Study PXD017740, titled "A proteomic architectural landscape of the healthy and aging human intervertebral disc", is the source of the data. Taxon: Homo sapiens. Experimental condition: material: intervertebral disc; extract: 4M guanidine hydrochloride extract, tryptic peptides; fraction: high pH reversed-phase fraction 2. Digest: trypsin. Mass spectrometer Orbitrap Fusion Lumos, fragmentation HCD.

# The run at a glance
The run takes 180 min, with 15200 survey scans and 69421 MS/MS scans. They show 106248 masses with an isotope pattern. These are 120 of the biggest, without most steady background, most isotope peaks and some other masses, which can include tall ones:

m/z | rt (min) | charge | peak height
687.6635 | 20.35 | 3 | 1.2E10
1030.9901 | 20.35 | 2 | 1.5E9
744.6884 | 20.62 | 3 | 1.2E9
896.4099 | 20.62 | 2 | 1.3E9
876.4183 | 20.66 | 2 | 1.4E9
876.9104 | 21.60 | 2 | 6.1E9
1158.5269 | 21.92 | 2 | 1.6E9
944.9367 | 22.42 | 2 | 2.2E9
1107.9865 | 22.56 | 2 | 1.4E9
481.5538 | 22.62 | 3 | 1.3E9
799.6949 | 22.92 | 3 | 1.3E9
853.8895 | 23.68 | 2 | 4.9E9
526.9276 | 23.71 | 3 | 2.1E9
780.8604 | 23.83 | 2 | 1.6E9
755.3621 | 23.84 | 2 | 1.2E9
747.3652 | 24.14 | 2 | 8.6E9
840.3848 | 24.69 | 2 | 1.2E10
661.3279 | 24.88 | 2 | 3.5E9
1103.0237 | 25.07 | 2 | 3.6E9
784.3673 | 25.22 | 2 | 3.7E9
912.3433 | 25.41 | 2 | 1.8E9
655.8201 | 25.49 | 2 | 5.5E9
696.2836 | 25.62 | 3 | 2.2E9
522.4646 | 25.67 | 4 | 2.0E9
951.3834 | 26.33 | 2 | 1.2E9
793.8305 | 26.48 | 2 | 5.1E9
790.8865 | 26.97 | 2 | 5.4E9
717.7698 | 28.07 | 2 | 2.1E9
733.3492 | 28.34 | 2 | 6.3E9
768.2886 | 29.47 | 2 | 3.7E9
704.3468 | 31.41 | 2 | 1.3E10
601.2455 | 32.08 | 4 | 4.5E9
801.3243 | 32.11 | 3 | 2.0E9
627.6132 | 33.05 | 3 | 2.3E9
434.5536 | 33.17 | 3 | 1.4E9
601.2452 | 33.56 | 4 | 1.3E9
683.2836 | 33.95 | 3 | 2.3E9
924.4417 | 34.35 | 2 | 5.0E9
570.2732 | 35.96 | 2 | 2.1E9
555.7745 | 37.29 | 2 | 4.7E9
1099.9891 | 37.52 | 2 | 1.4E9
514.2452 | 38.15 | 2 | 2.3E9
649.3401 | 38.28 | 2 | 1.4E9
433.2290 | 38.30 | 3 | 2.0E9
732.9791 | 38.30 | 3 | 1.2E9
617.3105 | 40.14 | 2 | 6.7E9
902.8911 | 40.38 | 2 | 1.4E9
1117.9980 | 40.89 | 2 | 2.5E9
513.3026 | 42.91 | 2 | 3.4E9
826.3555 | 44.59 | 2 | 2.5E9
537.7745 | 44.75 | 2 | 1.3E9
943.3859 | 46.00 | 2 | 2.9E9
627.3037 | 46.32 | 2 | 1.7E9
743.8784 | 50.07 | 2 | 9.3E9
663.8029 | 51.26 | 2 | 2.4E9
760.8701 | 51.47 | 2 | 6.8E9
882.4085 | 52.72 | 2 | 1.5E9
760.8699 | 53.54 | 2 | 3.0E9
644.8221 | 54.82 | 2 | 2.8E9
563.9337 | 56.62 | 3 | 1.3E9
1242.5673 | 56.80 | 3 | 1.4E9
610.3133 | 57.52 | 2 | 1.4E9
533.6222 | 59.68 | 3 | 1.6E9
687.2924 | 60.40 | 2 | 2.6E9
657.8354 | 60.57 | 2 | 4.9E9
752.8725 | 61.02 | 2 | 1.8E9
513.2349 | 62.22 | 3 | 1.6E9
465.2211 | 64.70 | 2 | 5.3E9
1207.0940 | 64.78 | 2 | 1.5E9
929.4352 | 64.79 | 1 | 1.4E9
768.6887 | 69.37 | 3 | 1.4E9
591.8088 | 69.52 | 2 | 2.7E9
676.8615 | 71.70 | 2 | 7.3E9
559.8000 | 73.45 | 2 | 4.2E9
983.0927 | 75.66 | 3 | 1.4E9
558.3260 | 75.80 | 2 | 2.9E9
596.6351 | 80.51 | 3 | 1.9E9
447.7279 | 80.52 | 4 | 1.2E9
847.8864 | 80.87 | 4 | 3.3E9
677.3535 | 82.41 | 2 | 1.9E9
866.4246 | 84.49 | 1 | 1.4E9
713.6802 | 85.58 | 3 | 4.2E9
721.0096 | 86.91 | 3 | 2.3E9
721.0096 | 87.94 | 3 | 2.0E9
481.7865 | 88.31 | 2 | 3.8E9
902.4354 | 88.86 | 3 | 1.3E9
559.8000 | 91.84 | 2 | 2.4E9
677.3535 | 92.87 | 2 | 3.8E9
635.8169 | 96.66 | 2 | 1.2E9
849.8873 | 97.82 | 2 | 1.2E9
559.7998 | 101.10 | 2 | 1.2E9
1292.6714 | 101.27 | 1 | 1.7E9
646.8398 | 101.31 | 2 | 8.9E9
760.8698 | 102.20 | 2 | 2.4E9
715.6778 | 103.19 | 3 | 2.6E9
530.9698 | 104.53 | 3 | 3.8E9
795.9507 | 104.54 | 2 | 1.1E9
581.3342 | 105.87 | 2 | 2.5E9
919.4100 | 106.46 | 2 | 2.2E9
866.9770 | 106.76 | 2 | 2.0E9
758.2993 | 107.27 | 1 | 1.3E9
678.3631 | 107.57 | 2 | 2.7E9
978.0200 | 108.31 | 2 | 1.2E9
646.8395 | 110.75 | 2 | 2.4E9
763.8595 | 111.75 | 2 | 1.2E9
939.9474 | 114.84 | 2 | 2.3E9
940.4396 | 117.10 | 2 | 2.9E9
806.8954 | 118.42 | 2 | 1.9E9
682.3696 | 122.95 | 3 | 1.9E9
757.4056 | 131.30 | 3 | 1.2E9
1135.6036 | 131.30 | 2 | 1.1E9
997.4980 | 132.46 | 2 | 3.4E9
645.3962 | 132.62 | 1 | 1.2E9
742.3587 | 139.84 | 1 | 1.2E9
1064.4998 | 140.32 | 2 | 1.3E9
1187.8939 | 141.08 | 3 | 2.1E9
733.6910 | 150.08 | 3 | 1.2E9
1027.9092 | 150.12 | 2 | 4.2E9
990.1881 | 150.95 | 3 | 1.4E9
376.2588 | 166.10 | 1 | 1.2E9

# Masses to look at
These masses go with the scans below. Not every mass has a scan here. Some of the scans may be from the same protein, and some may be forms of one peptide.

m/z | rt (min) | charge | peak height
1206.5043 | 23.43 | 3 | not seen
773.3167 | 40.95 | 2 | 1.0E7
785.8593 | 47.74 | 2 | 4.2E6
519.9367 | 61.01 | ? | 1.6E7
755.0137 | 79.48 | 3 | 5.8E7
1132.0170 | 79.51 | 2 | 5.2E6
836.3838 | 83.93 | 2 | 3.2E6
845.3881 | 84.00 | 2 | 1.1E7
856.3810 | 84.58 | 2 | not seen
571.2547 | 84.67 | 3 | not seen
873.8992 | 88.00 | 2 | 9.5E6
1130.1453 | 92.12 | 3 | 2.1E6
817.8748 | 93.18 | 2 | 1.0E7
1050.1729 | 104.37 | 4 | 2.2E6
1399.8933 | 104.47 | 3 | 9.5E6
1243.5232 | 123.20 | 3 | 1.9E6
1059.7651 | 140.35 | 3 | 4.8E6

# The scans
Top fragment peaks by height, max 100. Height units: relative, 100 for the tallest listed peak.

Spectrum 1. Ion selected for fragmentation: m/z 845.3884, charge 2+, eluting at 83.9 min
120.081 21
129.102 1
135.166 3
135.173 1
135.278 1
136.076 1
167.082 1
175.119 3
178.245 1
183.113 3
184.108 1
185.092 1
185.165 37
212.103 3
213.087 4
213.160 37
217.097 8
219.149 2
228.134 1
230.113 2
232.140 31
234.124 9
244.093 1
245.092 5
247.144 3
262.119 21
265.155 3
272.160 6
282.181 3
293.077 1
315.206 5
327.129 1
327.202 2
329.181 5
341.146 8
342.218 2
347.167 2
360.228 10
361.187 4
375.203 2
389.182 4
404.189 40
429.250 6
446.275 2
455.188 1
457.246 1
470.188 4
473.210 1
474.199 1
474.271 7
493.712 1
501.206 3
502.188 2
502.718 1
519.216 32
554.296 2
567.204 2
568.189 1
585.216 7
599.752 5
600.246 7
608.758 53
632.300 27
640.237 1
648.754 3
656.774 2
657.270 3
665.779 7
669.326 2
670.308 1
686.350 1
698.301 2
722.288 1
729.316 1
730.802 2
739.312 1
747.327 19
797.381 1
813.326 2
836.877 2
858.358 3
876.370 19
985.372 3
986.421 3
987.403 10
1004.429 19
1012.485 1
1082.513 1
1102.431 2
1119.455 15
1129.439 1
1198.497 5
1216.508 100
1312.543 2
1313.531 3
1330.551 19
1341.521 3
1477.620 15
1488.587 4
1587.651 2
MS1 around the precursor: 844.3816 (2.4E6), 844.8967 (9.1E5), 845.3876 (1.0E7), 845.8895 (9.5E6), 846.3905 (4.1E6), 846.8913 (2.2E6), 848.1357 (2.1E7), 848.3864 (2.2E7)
Assignment: LVFNPDQEDLDGDGR
Estimated probability: 99%
Ions assigned: immonium F (120.081) | y1 (175.119) | internal-NP-CO (184.108) | internal-PD-CO (185.092) | a2 (185.165) | internal-NP (212.103) | internal-PD (213.087) | b2 (213.160) | internal-VF-CO (219.149) | y2 (232.140) | internal-FN-CO (234.124) | internal-DQ (244.093) | internal-VF (247.144) | internal-FN (262.119) | internal-NPD (327.129) | internal-PDQ (341.146) | b3-H2O (342.218) | y3 (347.167) | b3 (360.228) | internal-VFN (361.187) | y4 (404.189) | a4 (446.275) | internal-NPDQ (455.188) | b4-NH3 (457.246) | internal-PDQE (470.188) | internal-FNPD (474.199) | b4 (474.271) | y9-H2O++ (493.712) | y5-H2O (501.206) | y5-NH3 (502.188) | y9++ (502.718) | y5 (519.216) | b5-NH3 (554.296) | internal-PDQED (585.216) | y11-H2O++ (599.752) | y11-NH3++ (600.246) | y11++ (608.758) | y6 (632.300) | y12-H2O++ (656.774) | y12-NH3++ (657.270) | y12++ (665.779) | b6-NH3 (669.326) | b6 (686.350) | internal-PDQEDL (698.301) | y7-H2O (729.316) | y13-NH3++ (730.802) | y13++ (739.312) | y7 (747.327) | b7-NH3 (797.381) | parent-NH3++ (836.877) | y8-H2O (858.358) | y8 (876.370) | y9-H2O (986.421) | y9-NH3 (987.403) | y9 (1004.429) | y10-NH3 (1102.431) | y10 (1119.455) | y11-H2O (1198.497) | y11 (1216.508) | y12-H2O (1312.543) | y12-NH3 (1313.531) | y12 (1330.551) | y13 (1477.620)

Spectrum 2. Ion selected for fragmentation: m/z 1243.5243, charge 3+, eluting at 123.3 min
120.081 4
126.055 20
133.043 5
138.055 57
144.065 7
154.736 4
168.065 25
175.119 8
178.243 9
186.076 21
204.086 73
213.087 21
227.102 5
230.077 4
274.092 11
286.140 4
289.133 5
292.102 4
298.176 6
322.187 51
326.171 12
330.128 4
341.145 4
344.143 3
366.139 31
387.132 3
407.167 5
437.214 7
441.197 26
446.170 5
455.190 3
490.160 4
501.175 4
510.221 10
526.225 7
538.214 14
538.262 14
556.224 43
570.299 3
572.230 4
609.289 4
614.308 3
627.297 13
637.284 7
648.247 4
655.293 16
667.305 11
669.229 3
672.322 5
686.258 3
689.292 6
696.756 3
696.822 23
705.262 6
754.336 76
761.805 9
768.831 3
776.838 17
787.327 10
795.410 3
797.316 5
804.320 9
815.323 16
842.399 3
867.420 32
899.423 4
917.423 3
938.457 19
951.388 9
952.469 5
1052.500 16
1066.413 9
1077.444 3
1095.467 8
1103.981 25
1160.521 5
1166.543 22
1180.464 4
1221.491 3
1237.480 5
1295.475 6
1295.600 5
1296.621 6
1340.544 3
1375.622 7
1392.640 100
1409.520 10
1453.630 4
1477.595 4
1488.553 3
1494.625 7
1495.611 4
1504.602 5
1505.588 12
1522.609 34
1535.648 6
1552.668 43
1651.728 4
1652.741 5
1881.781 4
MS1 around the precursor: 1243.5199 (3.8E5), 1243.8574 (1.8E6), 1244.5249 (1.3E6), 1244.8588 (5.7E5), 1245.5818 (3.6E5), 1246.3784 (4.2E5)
Assignment: GDIC(+57.02)KDDFDNDNIPDIDDVC(+57.02)PENNAISETDFR
Estimated probability: 99%
Ions assigned: immonium F (120.081) | immonium C(cam) (133.043) | y1 (175.119) | internal-PD (213.087) | internal-PE (227.102) | internal-DN (230.077) | b3 (286.140) | internal-C(+57.02)K (289.133) | y2 (322.187) | internal-IPD (326.171) | internal-DDV (330.128) | internal-PEN (341.145) | internal-DID (344.143) | internal-C(+57.02)PE (387.132) | y3 (437.214) | internal-PDID (441.197) | b4 (446.170) | internal-PENN (455.190) | internal-DDVC(+57.02) (490.160) | internal-C(+57.02)PEN (501.175) | internal-PENNA (526.225) | y4 (538.262) | internal-PDIDD (556.224) | b11++ (648.247) | internal-PDIDDV (655.293) | y5 (667.305) | b6 (689.292) | b12-NH3++ (696.756) | y12++ (696.822) | b12++ (705.262) | y6 (754.336) | b13++ (761.805) | y13++ (776.838) | b7 (804.320) | y7 (867.420) | y8 (938.457) | b8 (951.388) | y9 (1052.500) | b9 (1066.413) | y19-NH3++ (1095.467) | y19++ (1103.981) | y20++ (1160.521) | y10 (1166.543) | b10 (1180.464) | b11 (1295.475) | y12-NH3 (1375.622) | y12 (1392.640) | b12 (1409.520) | a13 (1494.625) | b13-H2O (1504.602) | b13-NH3 (1505.588) | b13 (1522.609) | y13-NH3 (1535.648) | y13 (1552.668) | y14 (1651.728) | y14 M+1 (1652.741) | y16 (1881.781)

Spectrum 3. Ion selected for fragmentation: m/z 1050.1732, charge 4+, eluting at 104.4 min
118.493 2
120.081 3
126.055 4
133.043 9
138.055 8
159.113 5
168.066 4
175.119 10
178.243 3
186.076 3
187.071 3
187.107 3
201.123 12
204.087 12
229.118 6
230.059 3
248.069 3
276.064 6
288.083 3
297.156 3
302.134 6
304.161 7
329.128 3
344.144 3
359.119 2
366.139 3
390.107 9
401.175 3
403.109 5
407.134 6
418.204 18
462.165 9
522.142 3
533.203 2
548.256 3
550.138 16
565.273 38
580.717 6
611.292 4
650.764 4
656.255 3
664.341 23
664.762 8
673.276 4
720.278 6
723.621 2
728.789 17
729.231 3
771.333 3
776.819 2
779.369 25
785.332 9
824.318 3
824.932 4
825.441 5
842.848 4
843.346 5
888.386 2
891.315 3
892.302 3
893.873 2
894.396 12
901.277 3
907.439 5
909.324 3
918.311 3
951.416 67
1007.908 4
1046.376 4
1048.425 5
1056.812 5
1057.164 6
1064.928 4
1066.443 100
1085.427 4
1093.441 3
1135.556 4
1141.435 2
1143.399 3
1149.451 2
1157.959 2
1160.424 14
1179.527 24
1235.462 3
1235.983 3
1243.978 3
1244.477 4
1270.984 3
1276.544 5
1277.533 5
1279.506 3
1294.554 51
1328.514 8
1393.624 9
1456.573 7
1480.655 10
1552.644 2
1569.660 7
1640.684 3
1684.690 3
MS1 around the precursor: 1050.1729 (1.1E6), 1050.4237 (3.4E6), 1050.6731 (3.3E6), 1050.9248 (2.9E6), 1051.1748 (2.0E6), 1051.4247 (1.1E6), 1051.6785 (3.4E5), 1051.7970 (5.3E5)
Assignment: C(+57.02)DNC(+57.02)PYVHNPAQIDTDNNGEGDAC(+57.02)SVDIDGDDVFNER
Estimated probability: 99%
Ions assigned: immonium F (120.081) | a1 (133.043) | internal-SV-CO (159.113) | y1 (175.119) | internal-GE (187.071) | internal-SV (187.107) | internal-ID-CO (201.123) | internal-ID (229.118) | a2 (248.069) | b2 (276.064) | internal-DGD (288.083) | internal-PAQ (297.156) | internal-SVD (302.134) | y2 (304.161) | internal-DID (344.144) | internal-GEGD (359.119) | b3 (390.107) | y3-NH3 (401.175) | internal-DGDD (403.109) | y3 (418.204) | internal-C(+57.02)SVD (462.165) | a4 (522.142) | b4 (550.138) | y4 (565.273) | b9++ (580.717) | internal-PYVHN (611.292) | y5 (664.341) | b11++ (664.762) | b12-NH3++ (720.278) | b12++ (728.789) | b13-NH3++ (776.819) | y6 (779.369) | b13++ (785.332) | b14++ (842.848) | b14++ M+1 (843.346) | b7-H2O (891.315) | b7-NH3 (892.302) | y7 (894.396) | b7 (909.324) | y8 (951.416) | b17++ (1007.908) | b8 (1046.376) | y9-H2O (1048.425) | b18++ (1064.928) | y9 (1066.443) | b19++ (1093.441) | b9-NH3 (1143.399) | b20++ (1157.959) | b9 (1160.424) | y10 (1179.527) | b22-NH3++ (1235.462) | b22++ (1243.978) | b22++ M+1 (1244.477) | b23-NH3++ (1270.984) | y11-H2O (1276.544) | y11-NH3 (1277.533) | b23++ (1279.506) | y11 (1294.554) | b11 (1328.514) | y12 (1393.624) | b12 (1456.573) | y13 (1480.655) | b13-NH3 (1552.644) | b13 (1569.660) | y14 (1640.684) | b14 (1684.690)

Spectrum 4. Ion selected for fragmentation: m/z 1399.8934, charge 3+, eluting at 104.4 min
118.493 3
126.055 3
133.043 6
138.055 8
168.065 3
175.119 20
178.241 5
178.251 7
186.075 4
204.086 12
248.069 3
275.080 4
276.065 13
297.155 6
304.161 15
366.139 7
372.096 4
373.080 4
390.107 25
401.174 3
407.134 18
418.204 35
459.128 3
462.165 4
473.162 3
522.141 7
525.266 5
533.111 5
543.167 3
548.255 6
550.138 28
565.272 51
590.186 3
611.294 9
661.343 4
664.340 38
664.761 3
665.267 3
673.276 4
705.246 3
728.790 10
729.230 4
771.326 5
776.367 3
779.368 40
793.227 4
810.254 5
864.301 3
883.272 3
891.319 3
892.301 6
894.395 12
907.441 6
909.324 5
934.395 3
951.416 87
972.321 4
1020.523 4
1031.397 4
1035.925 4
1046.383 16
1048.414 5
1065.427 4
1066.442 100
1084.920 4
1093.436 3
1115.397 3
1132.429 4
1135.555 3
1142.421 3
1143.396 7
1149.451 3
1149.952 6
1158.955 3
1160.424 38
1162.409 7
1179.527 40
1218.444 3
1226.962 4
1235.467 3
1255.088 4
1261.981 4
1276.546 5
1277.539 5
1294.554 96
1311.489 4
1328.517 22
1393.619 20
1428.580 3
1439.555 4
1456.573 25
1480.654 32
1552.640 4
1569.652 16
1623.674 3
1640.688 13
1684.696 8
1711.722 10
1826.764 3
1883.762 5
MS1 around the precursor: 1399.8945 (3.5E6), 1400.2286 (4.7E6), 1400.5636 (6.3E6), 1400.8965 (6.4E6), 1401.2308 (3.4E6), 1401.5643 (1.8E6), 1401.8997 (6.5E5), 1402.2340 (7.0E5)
The same neutral mass as scan 3, in a different charge state and at about the same time. The peaks in common include scan 3's y7, y8, y9, y10, y11, y12, y13 and y14.
Assignment: C(+57.02)DNC(+57.02)PYVHNPAQIDTDNNGEGDAC(+57.02)SVDIDGDDVFNER
Estimated probability: 99%
Ions assigned: a1 (133.043) | y1 (175.119) | a2 (248.069) | internal-NC(+57.02) (275.080) | b2 (276.065) | internal-PAQ (297.155) | y2 (304.161) | b3-H2O (372.096) | b3-NH3 (373.080) | b3 (390.107) | y3-NH3 (401.174) | y3 (418.204) | internal-C(+57.02)SVD (462.165) | a4 (522.141) | internal-PAQID (525.266) | b4-NH3 (533.111) | b4 (550.138) | y4 (565.272) | internal-PYVHN (611.294) | y5 (664.340) | b11++ (664.761) | b11++ M+1 (665.267) | b12++ (728.790) | y6 (779.368) | b6-NH3 (793.227) | b6 (810.254) | b7-H2O (891.319) | b7-NH3 (892.301) | y7 (894.395) | b7 (909.324) | y8-NH3 (934.395) | y8 (951.416) | b8 (1046.383) | y9 (1066.442) | b19-NH3++ (1084.920) | b19++ (1093.436) | a9 (1132.429) | b9-H2O (1142.421) | b9-NH3 (1143.396) | b9 (1160.424) | y10 (1179.527) | b22-NH3++ (1235.467) | y11-H2O (1276.546) | y11-H2O M+1 (1277.539) | y11 (1294.554) | b11-NH3 (1311.489) | b11 (1328.517) | y12 (1393.619) | a12 (1428.580) | b12-NH3 (1439.555) | b12 (1456.573) | y13 (1480.654) | b13-NH3 (1552.640) | b13 (1569.652) | y14 (1640.688) | b14 (1684.696) | y15 (1711.722) | y16 (1826.764) | y17 (1883.762)

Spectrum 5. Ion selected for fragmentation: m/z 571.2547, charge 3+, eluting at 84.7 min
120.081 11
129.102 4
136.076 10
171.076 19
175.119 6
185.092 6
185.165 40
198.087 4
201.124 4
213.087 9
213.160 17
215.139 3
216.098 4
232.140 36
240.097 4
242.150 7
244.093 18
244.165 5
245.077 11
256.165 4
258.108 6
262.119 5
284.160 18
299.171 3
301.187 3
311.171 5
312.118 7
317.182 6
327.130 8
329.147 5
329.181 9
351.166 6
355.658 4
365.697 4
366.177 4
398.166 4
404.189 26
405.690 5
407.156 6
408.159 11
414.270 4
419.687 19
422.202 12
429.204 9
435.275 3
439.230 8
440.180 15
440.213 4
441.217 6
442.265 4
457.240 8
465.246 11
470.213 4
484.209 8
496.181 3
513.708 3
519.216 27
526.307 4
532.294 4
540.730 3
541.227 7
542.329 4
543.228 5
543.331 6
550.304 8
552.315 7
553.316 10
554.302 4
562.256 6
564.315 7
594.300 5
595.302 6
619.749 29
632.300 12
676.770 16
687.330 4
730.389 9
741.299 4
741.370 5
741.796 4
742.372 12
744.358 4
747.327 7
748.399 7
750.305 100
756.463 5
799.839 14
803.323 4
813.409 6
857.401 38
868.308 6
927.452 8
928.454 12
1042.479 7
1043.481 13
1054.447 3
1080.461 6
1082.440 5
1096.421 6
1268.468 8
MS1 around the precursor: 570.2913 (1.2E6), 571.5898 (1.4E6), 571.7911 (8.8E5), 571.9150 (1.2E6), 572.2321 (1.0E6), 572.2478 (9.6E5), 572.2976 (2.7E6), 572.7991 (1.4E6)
Compared with scan 1, the neutral mass is about 21.98 Da heavier. Recurring here: scan 1's b2, y1, y2, y4, y5, y6 and y7. Shifted by that mass, divided by the ion's charge: scan 1's y9++ to 513.708, y11++ to 619.749, y12++ to 676.770, y13++ to 750.305.
Assignment: LVFNPDQEDLDGDGR with a sodium ion in place of a proton (+21.982 Da) (unlocalised)
Estimated probability: 90%
Ions assigned: immonium F (120.081) | y1 (175.119) | a2 (185.165) | b2 (213.160) | y2 (232.140) | internal-NPD (327.130) | y4 (404.189) | b4-NH3 (457.240) | y9++ (513.708) | y5 (519.216) | b5-H2O (553.316) | b5-NH3 (554.302) | y11++ (619.749) | y6 (632.300) | y12++ (676.770) | y13-H2O++ (741.299) | y13-NH3++ (741.796) | y7 (747.327) | y13++ (750.305) | y14++ (799.839) | b9 (1080.461)

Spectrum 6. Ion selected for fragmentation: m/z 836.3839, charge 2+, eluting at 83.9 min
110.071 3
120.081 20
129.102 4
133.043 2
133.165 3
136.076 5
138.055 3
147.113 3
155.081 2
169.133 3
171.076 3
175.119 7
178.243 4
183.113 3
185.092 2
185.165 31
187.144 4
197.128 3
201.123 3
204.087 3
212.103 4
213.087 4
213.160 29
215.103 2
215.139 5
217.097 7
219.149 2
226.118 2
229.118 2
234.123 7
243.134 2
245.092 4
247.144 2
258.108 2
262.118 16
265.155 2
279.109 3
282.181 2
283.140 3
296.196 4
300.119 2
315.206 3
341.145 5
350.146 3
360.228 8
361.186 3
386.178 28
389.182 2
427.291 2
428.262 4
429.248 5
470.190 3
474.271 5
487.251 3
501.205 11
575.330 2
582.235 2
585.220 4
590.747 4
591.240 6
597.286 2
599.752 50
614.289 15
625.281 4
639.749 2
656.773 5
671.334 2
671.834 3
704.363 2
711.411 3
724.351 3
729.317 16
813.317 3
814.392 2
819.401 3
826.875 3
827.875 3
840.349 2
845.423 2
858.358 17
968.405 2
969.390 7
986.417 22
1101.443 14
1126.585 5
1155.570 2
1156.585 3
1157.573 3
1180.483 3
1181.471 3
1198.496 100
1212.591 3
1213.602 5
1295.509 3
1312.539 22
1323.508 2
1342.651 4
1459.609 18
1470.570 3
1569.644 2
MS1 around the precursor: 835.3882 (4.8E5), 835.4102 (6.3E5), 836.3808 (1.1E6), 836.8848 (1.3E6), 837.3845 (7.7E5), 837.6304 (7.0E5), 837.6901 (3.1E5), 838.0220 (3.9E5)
Relative to scan 1, the neutral mass is about 18.01 Da lighter. Shared peaks include scan 1's b2, b3, b4 and y1. Moved by the same mass: that scan's y4 to 386.178, y5 to 501.205, y6 to 614.289, y7 to 729.317, y8 to 858.358.
Assignment: LVFNPDQEDLDGD(-18.01)GR
Estimated probability: 85%
Other contenders: something else [15%]
Ions assigned: immonium F (120.081) | y1 (175.119) | internal-PD-CO (185.092) | a2 (185.165) | internal-DL-CO (201.123) | internal-NP (212.103) | internal-PD (213.087) | b2 (213.160) | internal-VF-CO (219.149) | internal-DL (229.118) | internal-FN-CO (234.123) | internal-VF (247.144) | internal-QE (258.108) | internal-FN (262.118) | internal-PDQ (341.145) | b3 (360.228) | internal-VFN (361.186) | y4 (386.178) | internal-PDQE (470.190) | b4 (474.271) | y5 (501.205) | y11-H2O++ (590.747) | y11-NH3++ (591.240) | y11++ (599.752) | y6 (614.289) | y12++ (656.773) | y7 (729.317) | parent-NH3++ (827.875) | y8-H2O (840.349) | y8 (858.358) | y9-H2O (968.405) | y9-NH3 (969.390) | y9 (986.417) | y10 (1101.443) | y11-H2O (1180.483) | y11-NH3 (1181.471) | y11 (1198.496) | y12-NH3 (1295.509) | y12 (1312.539) | y13 (1459.609)

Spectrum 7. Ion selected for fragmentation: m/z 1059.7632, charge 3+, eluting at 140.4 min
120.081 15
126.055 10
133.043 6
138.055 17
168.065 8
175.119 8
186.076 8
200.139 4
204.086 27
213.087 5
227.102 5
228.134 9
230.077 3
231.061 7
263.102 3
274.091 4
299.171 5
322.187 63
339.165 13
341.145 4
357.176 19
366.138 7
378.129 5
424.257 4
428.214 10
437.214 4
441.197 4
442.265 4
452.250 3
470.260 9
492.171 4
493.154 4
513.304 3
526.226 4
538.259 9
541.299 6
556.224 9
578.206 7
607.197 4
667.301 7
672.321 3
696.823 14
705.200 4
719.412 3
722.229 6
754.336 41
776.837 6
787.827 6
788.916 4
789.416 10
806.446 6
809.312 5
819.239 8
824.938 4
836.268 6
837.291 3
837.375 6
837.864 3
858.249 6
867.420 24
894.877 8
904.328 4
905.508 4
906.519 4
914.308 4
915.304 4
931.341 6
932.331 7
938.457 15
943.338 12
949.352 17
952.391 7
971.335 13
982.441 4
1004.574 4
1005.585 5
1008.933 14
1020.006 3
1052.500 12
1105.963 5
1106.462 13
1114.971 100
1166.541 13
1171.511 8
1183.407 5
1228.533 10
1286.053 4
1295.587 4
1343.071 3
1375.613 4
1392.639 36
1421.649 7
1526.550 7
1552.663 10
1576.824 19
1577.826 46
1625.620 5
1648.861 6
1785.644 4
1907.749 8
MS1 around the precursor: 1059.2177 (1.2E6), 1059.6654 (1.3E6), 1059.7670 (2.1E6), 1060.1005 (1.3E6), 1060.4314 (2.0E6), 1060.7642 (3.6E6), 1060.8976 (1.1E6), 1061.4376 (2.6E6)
Against scan 2, the neutral mass is about 551.28 Da lighter. The peaks in common include scan 2's y7, y8, y9, y10, y12, y12++, y13 and y13++.
Assignment: DDFDNDNIPDIDDVC(+57.02)PENNAISETDFR and a sodium ion in place of a proton (+21.982 Da), position not fixed by the fragments
Estimated probability: 90%
Ions assigned: immonium F (120.081) | immonium C(cam) (133.043) | y1 (175.119) | internal-NI-CO (200.139) | internal-PD (213.087) | internal-PE (227.102) | internal-NI (228.134) | internal-DN (230.077) | b2 (231.061) | internal-DF (263.102) | internal-NAI (299.171) | y2 (322.187) | internal-PEN (341.145) | b3 (378.129) | y3 (437.214) | internal-PDID (441.197) | internal-DFDN (492.171) | b4 (493.154) | internal-PENNA (526.226) | y4 (538.259) | internal-PDIDD(+21.98) (578.206) | b5 (607.197) | y5 (667.301) | y12++ (696.823) | b6-NH3 (705.200) | b6 (722.229) | y6 (754.336) | y13++ (776.837) | b7-NH3 (819.239) | b7 (836.268) | y7 (867.420) | y15++ (894.877) | b8-H2O (931.341) | b8-NH3 (932.331) | y8 (938.457) | b8 (949.352) | y16++ (952.391) | y17++ (1008.933) | y9 (1052.500) | y19-H2O++ (1105.963) | y19-NH3++ (1106.462) | y19++ (1114.971) | y10 (1166.541) | y20++ (1171.511) | y21++ (1228.533) | y22++ (1286.053) | y11 (1295.587) | y23++ (1343.071) | y12-NH3 (1375.613) | y12 (1392.639) | b13 (1526.550) | y13 (1552.663) | b14 (1625.620) | b15 (1785.644)

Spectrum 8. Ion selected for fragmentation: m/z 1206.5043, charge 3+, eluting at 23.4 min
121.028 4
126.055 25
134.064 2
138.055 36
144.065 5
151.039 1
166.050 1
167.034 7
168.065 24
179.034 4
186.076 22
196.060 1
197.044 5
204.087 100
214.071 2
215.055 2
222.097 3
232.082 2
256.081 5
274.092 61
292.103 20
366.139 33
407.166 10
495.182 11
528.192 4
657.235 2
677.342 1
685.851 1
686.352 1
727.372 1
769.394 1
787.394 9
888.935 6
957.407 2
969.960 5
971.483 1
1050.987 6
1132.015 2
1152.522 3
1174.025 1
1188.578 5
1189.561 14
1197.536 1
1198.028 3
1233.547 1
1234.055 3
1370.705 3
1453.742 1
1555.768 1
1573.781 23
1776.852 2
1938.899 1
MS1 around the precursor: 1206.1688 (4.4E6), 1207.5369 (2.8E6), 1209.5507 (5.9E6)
Assignment: none found

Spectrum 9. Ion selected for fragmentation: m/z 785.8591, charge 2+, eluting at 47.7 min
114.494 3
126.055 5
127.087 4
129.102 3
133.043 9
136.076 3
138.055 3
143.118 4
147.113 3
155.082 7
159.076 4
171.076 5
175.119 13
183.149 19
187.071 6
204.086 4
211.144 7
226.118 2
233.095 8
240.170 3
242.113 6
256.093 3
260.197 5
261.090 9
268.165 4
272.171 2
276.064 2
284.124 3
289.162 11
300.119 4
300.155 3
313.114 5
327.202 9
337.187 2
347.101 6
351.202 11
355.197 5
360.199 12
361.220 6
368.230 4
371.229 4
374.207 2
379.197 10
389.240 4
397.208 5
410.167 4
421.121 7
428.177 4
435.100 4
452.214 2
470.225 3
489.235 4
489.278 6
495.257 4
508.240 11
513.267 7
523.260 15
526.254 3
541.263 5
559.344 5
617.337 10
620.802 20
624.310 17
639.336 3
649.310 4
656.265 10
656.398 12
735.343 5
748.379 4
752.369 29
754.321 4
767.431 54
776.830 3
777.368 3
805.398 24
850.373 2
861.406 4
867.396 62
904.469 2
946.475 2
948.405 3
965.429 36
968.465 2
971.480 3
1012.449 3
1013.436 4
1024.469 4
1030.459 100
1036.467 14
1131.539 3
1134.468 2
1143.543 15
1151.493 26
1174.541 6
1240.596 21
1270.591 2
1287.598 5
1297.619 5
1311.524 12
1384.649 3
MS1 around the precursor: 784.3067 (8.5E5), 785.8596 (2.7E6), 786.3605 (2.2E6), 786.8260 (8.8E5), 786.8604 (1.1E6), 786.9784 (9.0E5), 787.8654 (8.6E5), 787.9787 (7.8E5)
Assignment: ADSGPIYDQTYAGGR
Estimated probability: 99%
Ions assigned: internal-GP-CO (127.087) | immonium Y (136.076) | internal-GP (155.082) | a2 (159.076) | y1 (175.119) | internal-PI-CO (183.149) | b2 (187.071) | internal-PI (211.144) | internal-SGP (242.113) | b3-H2O (256.093) | internal-GPI (268.165) | y3 (289.162) | b4-H2O (313.114) | internal-SGPI (355.197) | y4 (360.199) | internal-PIY (374.207) | b5-H2O (410.167) | b5 (428.177) | internal-PIYD (489.235) | a6 (513.267) | y5 (523.260) | b6 (541.263) | y11++ (620.802) | y6 (624.310) | y12++ (649.310) | y7-NH3 (735.343) | y7 (752.369) | y8-NH3 (850.373) | y8 (867.396) | y9-H2O (1012.449) | y9-NH3 (1013.436) | y9 (1030.459) | y10 (1143.543) | y11 (1240.596) | y12 (1297.619) | y13 (1384.649)

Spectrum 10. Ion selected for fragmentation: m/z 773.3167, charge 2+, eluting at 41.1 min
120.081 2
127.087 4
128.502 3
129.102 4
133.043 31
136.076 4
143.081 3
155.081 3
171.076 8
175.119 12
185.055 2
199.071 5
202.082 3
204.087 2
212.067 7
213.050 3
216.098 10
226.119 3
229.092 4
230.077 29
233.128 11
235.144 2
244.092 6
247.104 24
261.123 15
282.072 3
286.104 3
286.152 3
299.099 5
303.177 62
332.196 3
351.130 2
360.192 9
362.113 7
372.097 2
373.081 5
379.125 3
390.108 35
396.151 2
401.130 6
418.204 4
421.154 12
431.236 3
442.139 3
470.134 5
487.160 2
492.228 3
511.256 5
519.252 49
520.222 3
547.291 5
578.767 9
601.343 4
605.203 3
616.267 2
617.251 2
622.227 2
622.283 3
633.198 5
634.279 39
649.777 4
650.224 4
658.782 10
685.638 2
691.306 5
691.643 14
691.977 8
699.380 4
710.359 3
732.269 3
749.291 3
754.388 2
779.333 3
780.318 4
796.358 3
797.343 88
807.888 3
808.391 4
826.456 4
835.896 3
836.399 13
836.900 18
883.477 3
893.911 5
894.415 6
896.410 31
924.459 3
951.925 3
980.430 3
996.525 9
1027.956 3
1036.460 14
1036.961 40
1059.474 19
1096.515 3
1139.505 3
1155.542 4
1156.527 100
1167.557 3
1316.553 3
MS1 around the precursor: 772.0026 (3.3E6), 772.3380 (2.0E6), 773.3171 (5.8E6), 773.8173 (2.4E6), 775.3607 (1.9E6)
Assignment: DNC(+57.02)PYVYN(+0.98)TDQR
Estimated probability: 99%
Ions assigned: immonium C(cam) (133.043) | immonium Y (136.076) | y1 (175.119) | a2 (202.082) | b2-H2O (212.067) | b2-NH3 (213.050) | internal-DQ-CO (216.098) | b2 (230.077) | internal-PY-CO (233.128) | internal-DQ (244.092) | internal-PY (261.123) | y2-NH3 (286.152) | y2 (303.177) | internal-PYV (360.192) | a3 (362.113) | b3-H2O (372.097) | b3-NH3 (373.081) | b3 (390.108) | y3 (418.204) | internal-C(+57.02)PY (421.154) | b4-NH3 (470.134) | b4 (487.160) | y4 (519.252) | internal-C(+57.02)PYV (520.222) | y9++ (578.767) | y5-H2O (616.267) | y5-NH3 (617.251) | a5 (622.227) | b5-NH3 (633.198) | y5 (634.279) | y10-H2O++ (649.777) | b5 (650.224) | y10++ (658.782) | b6-NH3 (732.269) | b6 (749.291) | y6-H2O (779.333) | y6-NH3 (780.318) | y6 (797.343) | y7 (896.410) | y8 (1059.474) | y9-NH3 (1139.505) | y9 (1156.527) | y10 (1316.553)

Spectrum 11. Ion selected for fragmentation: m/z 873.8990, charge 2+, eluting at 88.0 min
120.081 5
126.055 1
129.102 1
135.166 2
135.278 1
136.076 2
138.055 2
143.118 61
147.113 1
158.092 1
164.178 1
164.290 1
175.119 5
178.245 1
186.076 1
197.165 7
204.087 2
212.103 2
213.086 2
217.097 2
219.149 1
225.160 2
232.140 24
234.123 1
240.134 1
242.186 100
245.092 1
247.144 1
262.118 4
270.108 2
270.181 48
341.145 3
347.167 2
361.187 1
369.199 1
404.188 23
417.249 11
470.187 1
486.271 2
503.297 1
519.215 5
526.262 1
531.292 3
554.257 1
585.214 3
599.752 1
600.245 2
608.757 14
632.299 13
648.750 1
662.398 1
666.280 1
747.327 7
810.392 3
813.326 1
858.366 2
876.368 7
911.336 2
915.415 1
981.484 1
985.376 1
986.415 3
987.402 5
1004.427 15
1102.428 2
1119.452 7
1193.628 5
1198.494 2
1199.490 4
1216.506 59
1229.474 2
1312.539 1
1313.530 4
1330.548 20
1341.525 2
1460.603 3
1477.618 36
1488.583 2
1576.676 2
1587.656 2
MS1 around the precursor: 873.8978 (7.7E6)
Against scan 1, this peptide measures about 57.02 Da heavier. The peaks in common include that scan's y7, y8, y9, y10, y11, y11++, y12 and y13. Moved by the same mass: that scan's b2 to 270.181, b3 to 417.249, b4 to 531.292.
Assignment: (+57.02)-LVFNPDQEDLDGDGR
Estimated probability: 80%
Other contenders: something else [20%]
Ions assigned: immonium F (120.081) | a1 (143.118) | y1-NH3 (158.092) | y1 (175.119) | internal-NP (212.103) | internal-PD (213.086) | internal-VF-CO (219.149) | y2 (232.140) | internal-FN-CO (234.123) | a2 (242.186) | internal-VF (247.144) | internal-FN (262.118) | b2 (270.181) | internal-PDQ (341.145) | y3 (347.167) | internal-VFN (361.187) | y4 (404.188) | b3 (417.249) | internal-PDQE (470.187) | a4 (503.297) | y5 (519.215) | b4 (531.292) | internal-PDQED (585.214) | y11-H2O++ (599.752) | y11-NH3++ (600.245) | y11++ (608.757) | y6 (632.299) | y7 (747.327) | y8-H2O (858.366) | y8 (876.368) | y9-H2O (986.415) | y9-NH3 (987.402) | y9 (1004.427) | y10-NH3 (1102.428) | y10 (1119.452) | y11-H2O (1198.494) | y11-NH3 (1199.490) | y11 (1216.506) | y12-H2O (1312.539) | y12-NH3 (1313.530) | y12 (1330.548) | y13-NH3 (1460.603) | y13 (1477.618) | y14 (1576.676)

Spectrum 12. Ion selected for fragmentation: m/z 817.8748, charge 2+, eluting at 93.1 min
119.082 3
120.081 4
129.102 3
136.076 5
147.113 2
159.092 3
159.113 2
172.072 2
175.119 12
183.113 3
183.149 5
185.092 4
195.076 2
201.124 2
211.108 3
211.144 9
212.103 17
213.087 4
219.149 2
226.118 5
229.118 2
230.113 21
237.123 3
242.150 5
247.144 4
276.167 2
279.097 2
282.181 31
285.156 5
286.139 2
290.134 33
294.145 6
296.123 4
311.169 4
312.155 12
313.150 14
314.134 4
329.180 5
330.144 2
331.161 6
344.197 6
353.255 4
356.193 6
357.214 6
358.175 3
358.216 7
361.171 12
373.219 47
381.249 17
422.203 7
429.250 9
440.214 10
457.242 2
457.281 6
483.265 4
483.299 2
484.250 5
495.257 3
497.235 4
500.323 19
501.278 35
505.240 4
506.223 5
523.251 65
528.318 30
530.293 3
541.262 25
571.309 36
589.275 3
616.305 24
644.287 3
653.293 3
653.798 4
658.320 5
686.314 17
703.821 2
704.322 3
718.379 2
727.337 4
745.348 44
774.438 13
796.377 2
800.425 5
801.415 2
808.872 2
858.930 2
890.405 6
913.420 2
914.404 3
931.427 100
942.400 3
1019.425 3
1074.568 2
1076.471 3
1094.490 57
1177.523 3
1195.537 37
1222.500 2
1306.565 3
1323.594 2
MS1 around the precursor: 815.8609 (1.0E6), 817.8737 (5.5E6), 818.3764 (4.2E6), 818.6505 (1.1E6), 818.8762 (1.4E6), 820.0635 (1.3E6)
Assignment: (-17.03)-QVTQTYWEDQPTR
Estimated probability: 99%
Ions assigned: immonium Y (136.076) | immonium W (159.092) | y1 (175.119) | a2 (183.113) | internal-VT (201.124) | b2 (211.108) | internal-TQ-H2O (212.103) | internal-QP (226.118) | internal-TQ (230.113) | y2 (276.167) | b3-H2O (294.145) | internal-VTQ-H2O (311.169) | b3 (312.155) | internal-TQT-H2O (313.150) | internal-VTQ (329.180) | internal-TQT (331.161) | y3-NH3 (356.193) | y3 (373.219) | b4-H2O (422.203) | b4 (440.214) | y4-H2O (483.265) | y4-NH3 (484.250) | y4 (501.278) | b5-H2O (523.251) | b5 (541.262) | y5 (616.305) | y10-H2O++ (653.293) | y10-H2O++ M+1 (653.798) | b6-H2O (686.314) | y11-H2O++ (703.821) | b6 (704.322) | y6-H2O (727.337) | y6 (745.348) | parent-H2O++ (808.872) | b7 (890.405) | y7-H2O (913.420) | y7-NH3 (914.404) | y7 (931.427) | y8-H2O (1076.471) | y8 (1094.490) | y9-H2O (1177.523) | y9 (1195.537) | y10-NH3 (1306.565) | y10 (1323.594)

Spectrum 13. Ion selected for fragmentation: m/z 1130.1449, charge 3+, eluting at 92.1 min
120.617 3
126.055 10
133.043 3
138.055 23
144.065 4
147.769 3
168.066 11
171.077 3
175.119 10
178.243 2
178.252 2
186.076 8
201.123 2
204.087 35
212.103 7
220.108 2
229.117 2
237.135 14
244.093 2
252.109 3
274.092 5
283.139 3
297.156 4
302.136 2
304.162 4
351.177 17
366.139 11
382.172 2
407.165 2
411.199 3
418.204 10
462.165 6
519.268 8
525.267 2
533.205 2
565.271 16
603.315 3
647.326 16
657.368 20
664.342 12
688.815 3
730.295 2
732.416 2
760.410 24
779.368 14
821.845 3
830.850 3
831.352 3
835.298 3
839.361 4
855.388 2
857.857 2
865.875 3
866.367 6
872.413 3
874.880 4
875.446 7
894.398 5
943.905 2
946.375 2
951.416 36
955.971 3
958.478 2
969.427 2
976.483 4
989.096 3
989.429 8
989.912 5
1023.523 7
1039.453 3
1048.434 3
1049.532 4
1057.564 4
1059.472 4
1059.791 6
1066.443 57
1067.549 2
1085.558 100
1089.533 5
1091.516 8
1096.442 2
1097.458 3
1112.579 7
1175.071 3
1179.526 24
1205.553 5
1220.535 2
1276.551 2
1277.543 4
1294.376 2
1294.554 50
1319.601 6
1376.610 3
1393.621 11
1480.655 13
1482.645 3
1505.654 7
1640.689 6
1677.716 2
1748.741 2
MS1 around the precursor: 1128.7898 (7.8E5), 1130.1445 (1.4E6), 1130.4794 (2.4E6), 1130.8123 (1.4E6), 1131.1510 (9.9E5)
Against scan 4, this peptide measures about 809.25 Da lighter. The peaks in common include that scan's y7, y8, y9, y10, y11, y12, y13 and y14. Moved by the same mass: scan 4's b8 to 237.135 (b2 here), b9 to 351.177 (b3 here), b11 to 519.268 (b5 here), b12 to 647.326 (b6 here), b13 to 760.410 (b7 here).
Assignment: VHNPAQIDTDNNGEGDAC(+57.02)SVDIDGDDVFNER
Estimated probability: 99%
Ions assigned: immonium C(cam) (133.043) | y1 (175.119) | internal-ID-CO (201.123) | internal-NP (212.103) | internal-ID (229.117) | b2 (237.135) | internal-NE (244.093) | internal-HN (252.109) | y4++ (283.139) | internal-PAQ (297.156) | internal-SVD (302.136) | y2 (304.162) | b3 (351.177) | internal-NPAQ (411.199) | y3 (418.204) | internal-C(+57.02)SVD (462.165) | b5 (519.268) | internal-PAQID (525.267) | y4 (565.271) | b6 (647.326) | y5 (664.342) | b13++ (688.815) | a7 (732.416) | b7 (760.410) | y6 (779.368) | b16-NH3++ (830.850) | b16-NH3++ M+1 (831.352) | b16++ (839.361) | b17-H2O++ (865.875) | b17-NH3++ (866.367) | b17++ (874.880) | y7 (894.398) | b18-NH3++ (946.375) | y8 (951.416) | b9-H2O (958.478) | b9 (976.483) | y9-H2O (1048.434) | y9 (1066.443) | b10 (1091.516) | b21-H2O++ (1096.442) | y10 (1179.526) | b11 (1205.553) | y11-H2O (1276.551) | y11 (1294.554) | b12 (1319.601) | b13 (1376.610) | y12 (1393.621) | y13 (1480.655) | b14 (1505.654) | y14 (1640.689) | b16 (1677.716) | b17 (1748.741)

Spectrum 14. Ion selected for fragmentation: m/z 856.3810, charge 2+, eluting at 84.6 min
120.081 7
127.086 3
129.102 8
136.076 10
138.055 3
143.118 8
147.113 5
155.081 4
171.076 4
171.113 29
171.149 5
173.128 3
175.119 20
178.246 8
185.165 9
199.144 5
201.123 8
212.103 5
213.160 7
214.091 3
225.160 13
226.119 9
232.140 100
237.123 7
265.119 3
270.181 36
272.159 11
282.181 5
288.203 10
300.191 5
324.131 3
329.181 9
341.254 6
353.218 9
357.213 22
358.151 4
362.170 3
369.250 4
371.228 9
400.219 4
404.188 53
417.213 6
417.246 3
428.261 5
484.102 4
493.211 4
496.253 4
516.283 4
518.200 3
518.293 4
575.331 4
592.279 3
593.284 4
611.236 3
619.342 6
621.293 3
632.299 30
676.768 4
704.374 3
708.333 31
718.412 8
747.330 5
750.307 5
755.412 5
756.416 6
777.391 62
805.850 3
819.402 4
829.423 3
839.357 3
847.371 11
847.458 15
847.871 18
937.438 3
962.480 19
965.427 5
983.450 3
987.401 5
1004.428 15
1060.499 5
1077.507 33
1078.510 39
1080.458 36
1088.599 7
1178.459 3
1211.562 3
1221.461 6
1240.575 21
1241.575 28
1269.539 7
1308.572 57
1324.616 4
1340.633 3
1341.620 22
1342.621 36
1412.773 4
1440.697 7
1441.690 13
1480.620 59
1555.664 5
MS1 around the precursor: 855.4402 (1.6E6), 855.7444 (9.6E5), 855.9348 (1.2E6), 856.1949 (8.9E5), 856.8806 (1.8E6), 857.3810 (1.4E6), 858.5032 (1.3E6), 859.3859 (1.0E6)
The same neutral mass as scan 5, at another charge and at about the same time. A modification may sit on another residue here, which would move the fragments between the two sites. Recurring here: scan 5's b9, y1, y2, y4, y6, y7, y12++ and y13++.
Assignment: LVFNPDQEDLDGDGR + a sodium ion in place of a proton (+21.982 Da) (site open)
Estimated probability: 90%
Ions assigned: immonium F (120.081) | y1 (175.119) | a2 (185.165) | internal-NP (212.103) | b2 (213.160) | y2 (232.140) | y4 (404.188) | y11-NH3++ (611.236) | y6 (632.299) | y12++ (676.768) | b6 (708.333) | y7 (747.330) | y13++ (750.307) | parent-H2O++ (847.371) | parent-NH3++ (847.871) | a8 (937.438) | b8 (965.427) | y9-NH3 (987.401) | y9 (1004.428) | b9 (1080.458) | y11-NH3 (1221.461) | b11 (1308.572) | b13 (1480.620)

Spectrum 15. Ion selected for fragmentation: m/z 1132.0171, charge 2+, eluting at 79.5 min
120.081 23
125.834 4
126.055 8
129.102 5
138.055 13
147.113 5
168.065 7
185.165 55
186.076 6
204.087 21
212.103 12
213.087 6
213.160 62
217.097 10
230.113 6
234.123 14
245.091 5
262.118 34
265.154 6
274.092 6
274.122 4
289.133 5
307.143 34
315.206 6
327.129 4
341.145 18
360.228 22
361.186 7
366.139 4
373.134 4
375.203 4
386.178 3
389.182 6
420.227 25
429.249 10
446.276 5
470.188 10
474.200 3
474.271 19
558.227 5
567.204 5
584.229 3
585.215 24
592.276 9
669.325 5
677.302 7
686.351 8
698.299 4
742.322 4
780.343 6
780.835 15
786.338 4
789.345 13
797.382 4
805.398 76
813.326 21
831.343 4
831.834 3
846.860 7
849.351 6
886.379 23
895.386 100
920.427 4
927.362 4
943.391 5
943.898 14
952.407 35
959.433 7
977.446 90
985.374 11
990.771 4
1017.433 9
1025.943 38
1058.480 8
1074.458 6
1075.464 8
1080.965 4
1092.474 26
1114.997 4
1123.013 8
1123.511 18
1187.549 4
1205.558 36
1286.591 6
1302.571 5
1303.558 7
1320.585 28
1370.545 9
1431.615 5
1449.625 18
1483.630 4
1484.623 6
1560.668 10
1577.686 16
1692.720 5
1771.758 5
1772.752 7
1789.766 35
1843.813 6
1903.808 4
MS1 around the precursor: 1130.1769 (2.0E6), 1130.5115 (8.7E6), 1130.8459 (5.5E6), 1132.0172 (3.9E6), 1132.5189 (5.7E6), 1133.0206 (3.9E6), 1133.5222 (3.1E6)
Against scan 1, the neutral mass is about 573.26 Da heavier. Recurring here: scan 1's b2, b3, b4 and b6. Shifted by that mass: that scan's y2 to 805.398 (y7 here), y3 to 920.427 (y8 here), y4 to 977.446 (y9 here), y5 to 1092.474 (y10 here), y6 to 1205.558 (y11 here).
Assignment: LVFNPDQEDLDGDGRGDIC(+57.02)K
Estimated probability: 99%
Ions assigned: immonium F (120.081) | y1-H2O (129.102) | y1 (147.113) | a2 (185.165) | internal-NP (212.103) | internal-PD (213.087) | b2 (213.160) | internal-FN-CO (234.123) | internal-FN (262.118) | internal-IC(+57.02) (274.122) | y2-H2O (289.133) | y2 (307.143) | internal-NPD (327.129) | internal-PDQ (341.145) | b3 (360.228) | internal-VFN (361.186) | internal-DQE (373.134) | internal-GDGR (386.178) | y3 (420.227) | a4 (446.276) | internal-PDQE (470.188) | internal-FNPD (474.200) | b4 (474.271) | internal-PDQED (585.215) | y5 (592.276) | b6-NH3 (669.325) | b6 (686.351) | internal-PDQEDL (698.299) | y14-H2O++ (780.343) | y14-NH3++ (780.835) | y14++ (789.345) | b7-NH3 (797.382) | y7 (805.398) | y15++ (846.860) | y16-H2O++ (886.379) | y16++ (895.386) | y8 (920.427) | y17-NH3++ (943.898) | y17++ (952.407) | y9-H2O (959.433) | y9 (977.446) | y18-NH3++ (1017.433) | y18++ (1025.943) | b9 (1058.480) | y10-H2O (1074.458) | y10 (1092.474) | parent-H2O++ (1123.013) | parent-NH3++ (1123.511) | y11-H2O (1187.549) | y11 (1205.558) | b11 (1286.591) | y12-H2O (1302.571) | y12-NH3 (1303.558) | y12 (1320.585) | y13-H2O (1431.615) | y13 (1449.625) | y14-NH3 (1560.668) | y14 (1577.686) | y15 (1692.720) | y16-H2O (1771.758) | y16-NH3 (1772.752) | y16 (1789.766) | b17 (1843.813) | y17 (1903.808)

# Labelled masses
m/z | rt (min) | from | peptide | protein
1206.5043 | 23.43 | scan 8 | not assigned | -
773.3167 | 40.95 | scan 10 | DNC(+57.02)PYVYN(+0.98)TDQR | THBS2
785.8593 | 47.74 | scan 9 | ADSGPIYDQTYAGGR | THBS2
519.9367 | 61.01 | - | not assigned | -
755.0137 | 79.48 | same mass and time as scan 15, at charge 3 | LVFNPDQEDLDGDGRGDIC(+57.02)K | THBS2
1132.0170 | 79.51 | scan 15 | LVFNPDQEDLDGDGRGDIC(+57.02)K | THBS2
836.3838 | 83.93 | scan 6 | LVFNPDQEDLDGD(-18.01)GR | THBS2
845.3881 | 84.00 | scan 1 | LVFNPDQEDLDGDGR | THBS2
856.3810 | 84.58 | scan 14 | LVFNPDQEDLDGDGR with a sodium ion in place of a proton (+21.982 Da) (unlocalised) | THBS2
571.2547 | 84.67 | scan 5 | LVFNPDQEDLDGDGR plus a sodium ion in place of a proton (+21.982 Da), site not determined | THBS2
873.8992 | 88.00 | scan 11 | (+57.02)-LVFNPDQEDLDGDGR (uncertain) | THBS2, if the peptide is right
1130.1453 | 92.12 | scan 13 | VHNPAQIDTDNNGEGDAC(+57.02)SVDIDGDDVFNER | THBS2
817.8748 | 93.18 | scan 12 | (-17.03)-QVTQTYWEDQPTR | THBS2
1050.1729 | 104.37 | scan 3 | C(+57.02)DNC(+57.02)PYVHNPAQIDTDNNGEGDAC(+57.02)SVDIDGDDVFNER | THBS2
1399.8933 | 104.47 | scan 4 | C(+57.02)DNC(+57.02)PYVHNPAQIDTDNNGEGDAC(+57.02)SVDIDGDDVFNER | THBS2
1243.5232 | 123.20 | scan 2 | GDIC(+57.02)KDDFDNDNIPDIDDVC(+57.02)PENNAISETDFR | THBS2
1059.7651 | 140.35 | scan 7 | DDFDNDNIPDIDDVC(+57.02)PENNAISETDFR, carrying a sodium ion in place of a proton (+21.982 Da) at an undetermined site | THBS2

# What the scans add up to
- Scans 1, 2, 3, 4, 5, 6, 7, 9, 10, 12, 13, 14 and 15: 9 peptides of Thrombospondin-2 (THBS2, P35442). These scans cover residues 776-824, 914-960, 1044-1056 and 1135-1149 of its 1172 residues. Scan 11 may belong here too.